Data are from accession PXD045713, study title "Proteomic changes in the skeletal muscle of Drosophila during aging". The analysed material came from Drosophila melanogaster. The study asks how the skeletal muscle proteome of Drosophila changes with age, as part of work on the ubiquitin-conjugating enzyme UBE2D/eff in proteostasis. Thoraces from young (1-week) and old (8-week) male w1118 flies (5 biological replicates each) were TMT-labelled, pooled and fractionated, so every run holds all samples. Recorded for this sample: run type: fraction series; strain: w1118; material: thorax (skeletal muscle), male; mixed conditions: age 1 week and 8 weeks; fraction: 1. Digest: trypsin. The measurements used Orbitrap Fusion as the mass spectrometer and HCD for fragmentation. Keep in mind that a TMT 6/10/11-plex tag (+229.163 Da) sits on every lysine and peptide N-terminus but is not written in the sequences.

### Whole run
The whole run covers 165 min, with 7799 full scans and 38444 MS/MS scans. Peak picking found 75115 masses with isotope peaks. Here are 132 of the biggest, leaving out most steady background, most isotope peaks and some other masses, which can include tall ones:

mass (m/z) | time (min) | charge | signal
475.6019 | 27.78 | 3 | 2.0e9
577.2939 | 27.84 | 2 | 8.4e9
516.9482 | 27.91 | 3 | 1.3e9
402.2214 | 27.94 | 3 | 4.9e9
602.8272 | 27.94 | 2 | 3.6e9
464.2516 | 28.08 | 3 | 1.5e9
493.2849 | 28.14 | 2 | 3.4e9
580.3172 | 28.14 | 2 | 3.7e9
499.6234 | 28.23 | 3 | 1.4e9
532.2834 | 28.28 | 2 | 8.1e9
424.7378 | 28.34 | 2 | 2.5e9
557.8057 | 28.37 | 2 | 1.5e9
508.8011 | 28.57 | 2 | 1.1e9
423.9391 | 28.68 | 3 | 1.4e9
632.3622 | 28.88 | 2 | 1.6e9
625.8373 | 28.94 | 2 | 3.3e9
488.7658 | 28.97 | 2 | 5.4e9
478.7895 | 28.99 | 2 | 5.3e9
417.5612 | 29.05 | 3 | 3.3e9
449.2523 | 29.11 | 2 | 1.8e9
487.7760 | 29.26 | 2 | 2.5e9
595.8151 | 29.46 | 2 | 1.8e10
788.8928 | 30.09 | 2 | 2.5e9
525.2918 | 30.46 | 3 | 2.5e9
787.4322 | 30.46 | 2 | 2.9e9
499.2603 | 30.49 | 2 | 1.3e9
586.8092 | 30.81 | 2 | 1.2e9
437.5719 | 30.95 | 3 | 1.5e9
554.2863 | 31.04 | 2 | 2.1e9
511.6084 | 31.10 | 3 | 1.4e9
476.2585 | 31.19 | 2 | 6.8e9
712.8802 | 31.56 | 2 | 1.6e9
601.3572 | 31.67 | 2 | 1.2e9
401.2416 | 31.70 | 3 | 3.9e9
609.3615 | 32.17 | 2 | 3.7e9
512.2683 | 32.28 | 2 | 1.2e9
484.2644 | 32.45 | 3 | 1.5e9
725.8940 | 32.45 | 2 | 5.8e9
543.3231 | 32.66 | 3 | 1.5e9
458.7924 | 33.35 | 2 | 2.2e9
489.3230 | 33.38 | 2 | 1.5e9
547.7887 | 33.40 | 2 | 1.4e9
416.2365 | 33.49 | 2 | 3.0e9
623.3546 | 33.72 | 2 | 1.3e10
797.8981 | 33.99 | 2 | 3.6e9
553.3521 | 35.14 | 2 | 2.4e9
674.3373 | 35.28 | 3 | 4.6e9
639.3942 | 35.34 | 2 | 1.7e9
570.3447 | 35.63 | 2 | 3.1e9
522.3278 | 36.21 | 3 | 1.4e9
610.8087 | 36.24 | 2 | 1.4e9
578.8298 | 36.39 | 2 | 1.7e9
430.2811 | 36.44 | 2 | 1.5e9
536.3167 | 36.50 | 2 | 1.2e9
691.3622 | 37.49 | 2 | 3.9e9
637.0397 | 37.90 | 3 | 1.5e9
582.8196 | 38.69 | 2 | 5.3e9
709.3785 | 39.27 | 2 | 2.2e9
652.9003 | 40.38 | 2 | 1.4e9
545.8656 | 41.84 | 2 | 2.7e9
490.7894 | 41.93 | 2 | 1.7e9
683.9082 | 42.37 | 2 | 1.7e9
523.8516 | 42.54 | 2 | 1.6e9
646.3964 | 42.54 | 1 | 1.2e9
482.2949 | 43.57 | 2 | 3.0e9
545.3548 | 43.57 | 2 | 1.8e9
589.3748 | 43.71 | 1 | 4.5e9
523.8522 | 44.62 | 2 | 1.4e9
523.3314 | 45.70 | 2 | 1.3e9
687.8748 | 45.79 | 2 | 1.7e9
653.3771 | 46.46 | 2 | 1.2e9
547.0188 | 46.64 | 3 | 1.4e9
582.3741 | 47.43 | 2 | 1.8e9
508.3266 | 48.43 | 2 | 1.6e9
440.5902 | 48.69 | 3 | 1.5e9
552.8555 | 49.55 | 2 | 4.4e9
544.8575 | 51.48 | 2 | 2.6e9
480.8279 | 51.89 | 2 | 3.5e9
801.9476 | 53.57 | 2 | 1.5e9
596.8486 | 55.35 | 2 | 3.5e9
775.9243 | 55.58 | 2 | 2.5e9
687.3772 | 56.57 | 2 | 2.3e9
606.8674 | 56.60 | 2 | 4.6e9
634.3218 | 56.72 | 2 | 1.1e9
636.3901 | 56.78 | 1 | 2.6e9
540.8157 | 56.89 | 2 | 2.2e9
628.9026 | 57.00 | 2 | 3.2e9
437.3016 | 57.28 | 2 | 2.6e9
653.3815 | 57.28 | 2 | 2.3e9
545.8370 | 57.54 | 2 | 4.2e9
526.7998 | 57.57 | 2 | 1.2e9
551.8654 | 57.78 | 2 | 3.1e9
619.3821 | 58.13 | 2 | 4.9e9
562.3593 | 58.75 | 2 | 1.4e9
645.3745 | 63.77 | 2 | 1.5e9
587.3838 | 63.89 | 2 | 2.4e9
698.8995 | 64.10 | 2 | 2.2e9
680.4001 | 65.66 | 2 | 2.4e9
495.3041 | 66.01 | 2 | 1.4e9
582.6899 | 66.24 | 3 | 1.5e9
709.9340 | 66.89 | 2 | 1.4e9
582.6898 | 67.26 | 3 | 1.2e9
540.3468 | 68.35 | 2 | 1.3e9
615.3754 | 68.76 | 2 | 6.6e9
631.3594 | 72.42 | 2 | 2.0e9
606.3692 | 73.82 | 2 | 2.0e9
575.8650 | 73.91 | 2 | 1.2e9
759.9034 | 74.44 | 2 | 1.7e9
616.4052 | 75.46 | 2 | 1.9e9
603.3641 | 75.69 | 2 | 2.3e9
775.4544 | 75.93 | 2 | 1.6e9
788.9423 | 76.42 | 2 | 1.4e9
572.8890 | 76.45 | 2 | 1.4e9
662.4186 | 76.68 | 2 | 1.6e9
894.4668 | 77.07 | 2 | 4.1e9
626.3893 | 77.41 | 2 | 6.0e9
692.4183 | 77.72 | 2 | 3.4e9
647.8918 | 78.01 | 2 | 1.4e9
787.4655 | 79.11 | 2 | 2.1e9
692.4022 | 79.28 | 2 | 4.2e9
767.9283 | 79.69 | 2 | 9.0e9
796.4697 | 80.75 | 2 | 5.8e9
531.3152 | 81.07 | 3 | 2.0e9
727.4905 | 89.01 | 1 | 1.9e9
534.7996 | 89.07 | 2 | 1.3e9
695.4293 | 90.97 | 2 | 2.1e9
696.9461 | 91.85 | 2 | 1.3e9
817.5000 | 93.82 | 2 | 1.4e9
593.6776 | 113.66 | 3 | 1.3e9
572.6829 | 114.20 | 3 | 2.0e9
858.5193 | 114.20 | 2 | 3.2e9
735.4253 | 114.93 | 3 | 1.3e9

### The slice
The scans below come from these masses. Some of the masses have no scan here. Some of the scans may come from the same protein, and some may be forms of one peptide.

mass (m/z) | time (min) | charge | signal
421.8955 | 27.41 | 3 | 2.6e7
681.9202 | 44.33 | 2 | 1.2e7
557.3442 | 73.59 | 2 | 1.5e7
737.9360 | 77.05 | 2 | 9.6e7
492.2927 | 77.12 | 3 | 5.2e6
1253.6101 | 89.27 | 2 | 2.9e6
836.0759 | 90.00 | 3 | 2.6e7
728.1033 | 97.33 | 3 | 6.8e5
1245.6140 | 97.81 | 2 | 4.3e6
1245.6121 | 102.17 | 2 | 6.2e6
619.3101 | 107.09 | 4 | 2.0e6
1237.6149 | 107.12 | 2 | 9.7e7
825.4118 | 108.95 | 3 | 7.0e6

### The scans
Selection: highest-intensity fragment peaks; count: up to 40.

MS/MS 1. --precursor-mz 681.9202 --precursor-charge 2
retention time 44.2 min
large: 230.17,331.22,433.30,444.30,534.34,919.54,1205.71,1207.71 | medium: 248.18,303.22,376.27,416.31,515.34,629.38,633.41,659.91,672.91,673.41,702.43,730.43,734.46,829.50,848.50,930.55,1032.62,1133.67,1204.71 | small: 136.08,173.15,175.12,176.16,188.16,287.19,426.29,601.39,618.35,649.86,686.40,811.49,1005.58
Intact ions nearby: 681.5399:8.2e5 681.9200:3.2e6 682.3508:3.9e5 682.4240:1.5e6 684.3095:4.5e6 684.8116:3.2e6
Peptide candidates:
1) TIANTVTGK (confidence 0.99)
Source protein: Carmine, isoform A (cm, O76928)
Identified fragments: 230.17 whole tag, 331.22 b1, 534.34 y3, 444.30 b2, 919.54 y7, 433.30 y2, 515.34 b3, 730.43 b5, 848.50 y6, 376.27 y1, 629.38 b4, 734.46 y5, 829.50 b6, 633.41 y4, 673.41 precursor-NH3²⁺, 1032.62 y8, 303.22 a1, 416.31 a2, 672.91 precursor-H2O²⁺, 930.55 b7, 702.43 a5, 811.49 b6-H2O, 426.29 b2-H2O, 601.39 a4

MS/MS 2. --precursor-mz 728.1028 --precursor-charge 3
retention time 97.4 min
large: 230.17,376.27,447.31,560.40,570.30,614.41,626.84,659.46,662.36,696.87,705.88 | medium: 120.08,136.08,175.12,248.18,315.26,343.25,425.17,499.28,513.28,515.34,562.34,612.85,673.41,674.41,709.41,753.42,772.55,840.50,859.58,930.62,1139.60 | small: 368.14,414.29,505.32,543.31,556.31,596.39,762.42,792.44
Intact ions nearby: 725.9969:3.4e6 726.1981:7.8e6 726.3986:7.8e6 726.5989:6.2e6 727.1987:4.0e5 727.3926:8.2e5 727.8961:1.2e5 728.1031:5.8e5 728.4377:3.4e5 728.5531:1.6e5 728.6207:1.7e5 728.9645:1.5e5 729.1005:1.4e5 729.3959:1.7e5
Peptide candidates:
1) LRGPENENLASIVLAK (confidence 0.99)
Source protein: Protein arginine N-methyltransferase 5 (csul, Q9U6Y9)
Identified fragments: 230.17 whole tag, 376.27 y1, 447.31 y2, 570.30 b8²⁺, 560.40 y3, 659.46 y4, 705.88 b11²⁺, 662.36 b10²⁺, 696.87 b11-H2O²⁺, 626.84 b9²⁺, 859.58 y6, 1139.60 b8, 513.28 b7²⁺, 930.62 y7, 772.55 y5, 343.25 b1, 753.42 b12-H2O²⁺, 315.26 a1, 762.42 b12²⁺

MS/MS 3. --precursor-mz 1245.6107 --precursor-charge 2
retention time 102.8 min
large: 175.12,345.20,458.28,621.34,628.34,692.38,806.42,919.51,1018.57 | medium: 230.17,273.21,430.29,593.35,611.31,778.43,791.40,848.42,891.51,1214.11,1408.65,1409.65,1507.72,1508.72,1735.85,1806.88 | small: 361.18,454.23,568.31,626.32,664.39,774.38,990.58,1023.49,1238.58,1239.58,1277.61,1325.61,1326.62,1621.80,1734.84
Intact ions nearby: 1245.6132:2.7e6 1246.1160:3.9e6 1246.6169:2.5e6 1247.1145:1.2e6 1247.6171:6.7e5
Peptide candidates:
1) DLYANIVM(+15.99)SGGTTMYPGIADR (confidence 0.99)
Source protein: Actin-87E (Act87E, P10981) (or a close relative)
Identified fragments: 806.42 b5, 345.20 b1, 621.34 b3, 458.28 b2, 692.38 b4, 919.51 b6, 175.12 y1, 628.34 y6, 1018.57 b7, 430.29 a2, 593.35 a3, 1409.65 y14-CH4SO isotope, 230.17 whole tag, 1508.72 y15-CH4SO isotope, 1408.65 y14-CH4SO, 891.51 a6, 778.43 a5, 1507.72 y15-CH4SO, 611.31 y6-NH3, 791.40 y7, 1735.85 y17-CH4SO isotope, 664.39 a4, 1239.58 y12 isotope, 990.58 a7, 1326.62 y13 isotope, 1238.58 y12, 454.23 internal-PGIAD, 1734.84 y17-CH4SO, 774.38 y7-NH3, 361.18 y3, 1325.61 y13, 1023.49 y9

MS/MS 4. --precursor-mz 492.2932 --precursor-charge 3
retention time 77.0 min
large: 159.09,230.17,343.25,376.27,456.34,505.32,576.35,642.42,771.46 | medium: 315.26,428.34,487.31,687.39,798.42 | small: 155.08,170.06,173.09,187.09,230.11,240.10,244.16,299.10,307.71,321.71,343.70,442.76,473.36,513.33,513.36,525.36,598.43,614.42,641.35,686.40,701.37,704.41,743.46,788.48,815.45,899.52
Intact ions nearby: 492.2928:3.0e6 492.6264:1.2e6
Peptide candidates:
1) LIWEQAEK (confidence 0.99)
Source protein: GH08048p (Dmel\CG1774, Q9V9W4)
Identified fragments: 456.34 b2, 343.25 b1, 505.32 y2, 376.27 y1, 576.35 y3, 642.42 b3, 230.17 whole tag, 771.46 b4, 159.09 W immonium, 687.39 y4-NH3, 487.31 y2-H2O, 315.26 a1, 428.34 a2, 743.46 a4, 704.41 y4, 614.42 a3, 343.70 y4-H2O²⁺, 244.16 y2-H2O²⁺, 899.52 b5, 686.40 y4-H2O, 815.45 y5-H2O

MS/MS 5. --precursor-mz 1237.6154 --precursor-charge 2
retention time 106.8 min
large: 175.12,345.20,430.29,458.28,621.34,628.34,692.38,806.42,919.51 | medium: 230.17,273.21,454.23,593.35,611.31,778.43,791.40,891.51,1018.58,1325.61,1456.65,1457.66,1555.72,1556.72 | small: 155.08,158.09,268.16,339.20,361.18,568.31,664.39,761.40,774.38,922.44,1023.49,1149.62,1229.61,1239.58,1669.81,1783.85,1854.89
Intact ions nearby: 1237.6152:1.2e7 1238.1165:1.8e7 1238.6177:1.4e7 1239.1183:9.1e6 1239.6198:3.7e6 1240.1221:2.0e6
Against scan 3, this peptide measures about 15.99 Da lighter. Recurring here: that scan's b6, b7, y1, y3, y6, y7, y9 and y13.
Peptide candidates:
1) DLYANIVMSGGTTMYPGIADR (confidence 0.99)
Source protein: Actin-87E (Act87E, P10981) (or a close relative)
Identified fragments: 806.42 b5, 345.20 b1, 458.28 b2, 621.34 b3, 175.12 y1, 692.38 b4, 919.51 b6, 628.34 y6, 430.29 a2, 1018.58 b7, 593.35 a3, 230.17 whole tag, 1556.72 y15 isotope, 1457.66 y14 isotope, 611.31 y6-NH3, 1456.65 y14, 778.43 a5, 1555.72 y15, 1325.61 y13, 891.51 a6, 791.40 y7, 454.23 internal-PGIAD, 664.39 a4, 268.16 internal-PGI, 1149.62 b8, 339.20 internal-PGIA, 155.08 internal-PG, 922.44 y8, 361.18 y3, 774.38 y7-NH3, 1023.49 y9, 158.09 y1-NH3

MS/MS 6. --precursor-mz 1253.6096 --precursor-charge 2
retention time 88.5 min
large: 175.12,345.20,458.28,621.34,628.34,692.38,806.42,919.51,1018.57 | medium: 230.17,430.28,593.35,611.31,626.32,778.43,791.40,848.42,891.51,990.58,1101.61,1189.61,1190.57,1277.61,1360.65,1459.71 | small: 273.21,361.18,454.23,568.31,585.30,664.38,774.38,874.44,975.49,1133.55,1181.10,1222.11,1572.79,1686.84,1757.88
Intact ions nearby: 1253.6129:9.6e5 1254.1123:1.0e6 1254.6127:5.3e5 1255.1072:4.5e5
Compared with scan 3, this peptide measures about 16.00 Da heavier. Shared peaks include that scan's b4, b5, b6, b7, y1, y3, y6 and y7.
Peptide candidates:
1) DLYANIVM(+15.99)SGGTTM(+15.99)YPGIADR (confidence 0.99)
Source protein: Actin-87E (Act87E, P10981) (or a close relative)
Identified fragments: 806.42 b5, 345.20 b1, 621.34 b3, 458.28 b2, 919.51 b6, 692.38 b4, 175.12 y1, 1018.57 b7, 628.34 y6, 593.35 a3, 891.51 a6, 430.28 a2, 230.17 whole tag, 1277.61 y13-CH4SO, 778.43 a5, 990.58 a7, 791.40 y7, 1190.57 y12-CH4SO, 611.31 y6-NH3, 1101.61 b8-CH4SO, 664.38 a4, 874.44 y8-CH4SO, 975.49 y9-CH4SO, 454.23 internal-PGIAD, 774.38 y7-NH3, 1133.55 y11-CH4SO, 361.18 y3

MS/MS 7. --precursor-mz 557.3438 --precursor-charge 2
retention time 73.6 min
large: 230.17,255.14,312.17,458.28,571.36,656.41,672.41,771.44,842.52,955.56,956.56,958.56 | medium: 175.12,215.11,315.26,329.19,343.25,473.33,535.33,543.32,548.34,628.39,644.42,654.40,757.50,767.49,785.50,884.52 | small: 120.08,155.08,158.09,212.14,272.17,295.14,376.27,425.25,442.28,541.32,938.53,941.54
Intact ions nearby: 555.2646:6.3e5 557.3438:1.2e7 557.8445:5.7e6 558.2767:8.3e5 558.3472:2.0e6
Peptide candidates:
1) LDLTIGPR (confidence 0.99)
Source protein: Carmine, isoform A (cm, O76928)
Identified fragments: 672.41 b4, 656.41 y6, 458.28 b2, 230.17 whole tag, 312.17 y3-NH3, 255.14 y2-NH3, 842.52 b6, 771.44 y7, 571.36 b3, 785.50 b5, 654.40 b4-H2O, 175.12 y1, 343.25 b1, 315.26 a1, 329.19 y3, 767.49 b5-H2O, 548.34 precursor-H2O²⁺, 757.50 a5, 644.42 a4, 543.32 y5, 425.25 y4-NH3, 442.28 y4, 158.09 y1-NH3, 272.17 y2, 155.08 internal-GP

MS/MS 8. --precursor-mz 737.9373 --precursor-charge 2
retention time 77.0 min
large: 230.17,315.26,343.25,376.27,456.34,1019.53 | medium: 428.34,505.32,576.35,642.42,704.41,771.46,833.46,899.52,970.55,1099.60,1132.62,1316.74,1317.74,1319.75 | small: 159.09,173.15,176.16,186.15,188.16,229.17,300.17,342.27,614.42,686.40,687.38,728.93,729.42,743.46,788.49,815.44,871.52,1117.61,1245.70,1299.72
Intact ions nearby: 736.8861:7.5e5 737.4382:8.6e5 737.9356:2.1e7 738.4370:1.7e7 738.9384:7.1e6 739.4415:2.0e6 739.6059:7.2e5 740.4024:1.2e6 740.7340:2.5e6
Same neutral mass as scan 4, in a different charge state and at about the same time. The peaks in common include that scan's b2, b3, b4, b5, y1, y2, y3 and y4.
Peptide candidates:
1) LIWEQAEK (confidence 0.99)
Source protein: GH08048p (Dmel\CG1774, Q9V9W4)
Identified fragments: 230.17 whole tag, 343.25 b1, 456.34 b2, 1019.53 y6, 315.26 a1, 376.27 y1, 833.46 y5, 771.46 b4, 704.41 y4, 576.35 y3, 1132.62 y7, 505.32 y2, 899.52 b5, 642.42 b3, 428.34 a2, 970.55 b6, 1099.60 b7, 687.38 y4-NH3, 614.42 a3, 743.46 a4, 815.44 y5-H2O, 686.40 y4-H2O, 871.52 a5, 729.42 precursor-NH3²⁺, 728.93 precursor-H2O²⁺, 300.17 internal-IW, 159.09 W immonium

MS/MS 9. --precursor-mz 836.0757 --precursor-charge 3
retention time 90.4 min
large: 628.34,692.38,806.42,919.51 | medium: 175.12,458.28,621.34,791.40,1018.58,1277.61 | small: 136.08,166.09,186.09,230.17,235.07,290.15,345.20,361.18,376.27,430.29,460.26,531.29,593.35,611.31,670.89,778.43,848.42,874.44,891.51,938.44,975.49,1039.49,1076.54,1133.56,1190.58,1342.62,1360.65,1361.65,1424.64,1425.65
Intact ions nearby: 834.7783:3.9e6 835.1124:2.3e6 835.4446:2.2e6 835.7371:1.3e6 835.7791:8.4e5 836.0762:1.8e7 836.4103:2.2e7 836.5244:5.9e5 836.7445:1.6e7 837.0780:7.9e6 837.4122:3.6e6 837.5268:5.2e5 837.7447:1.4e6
Same neutral mass as scan 6, at another charge, but 2 min later. Shared peaks include that scan's b4, b5, b6, b7, y1, y3, y6 and y7.
Peptide candidates:
1) DLYANIVM(+15.99)SGGTTM(+15.99)YPGIADR (confidence 0.99)
Source protein: Actin-87E (Act87E, P10981) (or a close relative)
Identified fragments: 806.42 b5, 628.34 y6, 919.51 b6, 692.38 b4, 621.34 b3, 175.12 y1, 458.28 b2, 1018.58 b7, 791.40 y7, 1277.61 y13-CH4SO, 361.18 y3, 778.43 a5, 345.20 b1, 891.51 a6, 230.17 whole tag, 975.49 y9-CH4SO, 1190.58 y12-CH4SO, 874.44 y8-CH4SO, 531.29 y5, 1133.56 y11-CH4SO, 611.31 y6-NH3, 593.35 a3, 430.29 a2, 235.07 internal-M(+15.99)S, 136.08 Y immonium, 186.09 internal-AN, 938.44 y8, 1425.65 y14-CH4SO isotope, 290.15 y2, 1424.64 y14-CH4SO, 1039.49 y9, 1076.54 y10-CH4SO

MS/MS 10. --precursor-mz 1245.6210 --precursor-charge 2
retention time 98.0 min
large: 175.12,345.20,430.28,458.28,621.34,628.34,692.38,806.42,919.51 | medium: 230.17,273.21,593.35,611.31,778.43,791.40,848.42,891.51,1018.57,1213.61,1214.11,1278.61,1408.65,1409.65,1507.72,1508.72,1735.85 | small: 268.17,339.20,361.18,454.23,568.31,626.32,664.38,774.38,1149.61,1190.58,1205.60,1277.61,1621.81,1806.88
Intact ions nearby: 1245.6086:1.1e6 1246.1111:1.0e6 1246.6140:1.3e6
Same precursor as scan 3, but 5 min earlier. A modification may sit on another residue here, which would move the fragments between the two sites. The peaks in common include that scan's b4, b5, b6, b7, y1, y3, y6 and y7.
Peptide candidates:
1) DLYANIVMSGGTTM(+15.99)YPGIADR (confidence 0.70)
2) DLYANIVM(+15.99)SGGTTMYPGIADR (confidence 0.20)
The fragments leave the site open.
Source protein: Actin-87E (Act87E, P10981) (or a close relative)
Identified fragments (top candidate): 345.20 b1, 806.42 b5, 458.28 b2, 621.34 b3, 175.12 y1, 692.38 b4, 919.51 b6, 628.34 y6, 430.28 a2, 1018.57 b7, 593.35 a3, 230.17 whole tag, 1409.65 y14-CH4SO isotope, 1508.72 y15-CH4SO isotope, 891.51 a6, 1214.11 precursor-CH4SO²⁺ isotope, 1408.65 y14-CH4SO, 1507.72 y15-CH4SO, 778.43 a5, 611.31 y6-NH3, 1278.61 y13-CH4SO isotope, 1213.61 precursor-CH4SO²⁺, 791.40 y7, 454.23 internal-PGIAD, 1277.61 y13-CH4SO, 1149.61 b8, 1190.58 y12-CH4SO, 774.38 y7-NH3, 664.38 a4, 339.20 internal-PGIA, 268.17 internal-PGI, 361.18 y3

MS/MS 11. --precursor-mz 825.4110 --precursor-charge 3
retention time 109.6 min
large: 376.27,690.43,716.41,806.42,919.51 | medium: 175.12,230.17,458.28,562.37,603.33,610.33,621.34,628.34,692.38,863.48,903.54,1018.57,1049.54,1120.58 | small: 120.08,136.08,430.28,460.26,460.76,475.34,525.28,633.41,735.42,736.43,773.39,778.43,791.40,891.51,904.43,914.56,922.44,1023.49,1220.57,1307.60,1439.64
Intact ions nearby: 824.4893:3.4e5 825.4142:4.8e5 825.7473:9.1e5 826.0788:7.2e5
The same neutral mass as scan 5, at another charge, but 3 min later. Shared peaks include scan 5's b5, b6, b7, y1, y6, y7, y8 and y9.
Peptide candidates:
1) DLYANIVMSGGTTMYPGIADR (confidence 0.99)
Source protein: Actin-87E (Act87E, P10981) (or a close relative)
Identified fragments: 806.42 b5, 919.51 b6, 230.17 whole tag, 692.38 b4, 621.34 b3, 610.33 y6-H2O, 1018.57 b7, 628.34 y6, 175.12 y1, 603.33 b3-H2O, 458.28 b2, 791.40 y7, 922.44 y8, 773.39 y7-H2O, 891.51 a6, 778.43 a5, 1023.49 y9, 136.08 Y immonium, 1307.60 y13-H2O, 430.28 a2, 904.43 y8-H2O, 1220.57 y12-H2O

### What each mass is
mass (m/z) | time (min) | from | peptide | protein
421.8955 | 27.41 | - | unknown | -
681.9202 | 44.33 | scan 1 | TIANTVTGK | Carmine, isoform A (O76928)
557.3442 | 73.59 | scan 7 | LDLTIGPR | Carmine, isoform A (O76928)
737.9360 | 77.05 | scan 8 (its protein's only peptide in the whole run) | LIWEQAEK | GH08048p (Q9V9W4) (rests on one peptide)
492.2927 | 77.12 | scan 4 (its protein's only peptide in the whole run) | LIWEQAEK | GH08048p (Q9V9W4) (rests on one peptide)
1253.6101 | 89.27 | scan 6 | DLYANIVM(+15.99)SGGTTM(+15.99)YPGIADR | Act87E (or a close relative)
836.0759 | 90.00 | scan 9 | DLYANIVM(+15.99)SGGTTM(+15.99)YPGIADR | Act87E (or a close relative)
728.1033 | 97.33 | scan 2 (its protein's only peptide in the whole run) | LRGPENENLASIVLAK | csul (rests on one peptide)
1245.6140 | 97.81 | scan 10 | DLYANIVMSGGTTM(+15.99)YPGIADR (site uncertain) | Act87E (or a close relative)
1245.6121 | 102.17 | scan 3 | DLYANIVM(+15.99)SGGTTMYPGIADR | Act87E (or a close relative)
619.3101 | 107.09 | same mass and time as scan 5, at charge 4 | DLYANIVMSGGTTMYPGIADR | Act87E (or a close relative)
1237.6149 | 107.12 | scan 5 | DLYANIVMSGGTTMYPGIADR | Act87E (or a close relative)
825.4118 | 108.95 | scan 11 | DLYANIVMSGGTTMYPGIADR | Act87E (or a close relative)

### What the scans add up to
- Scans 1 and 7: 2 peptides of Carmine, isoform A (cm, O76928). These scans cover residues 140-148 and 288-295 of its 415 residues.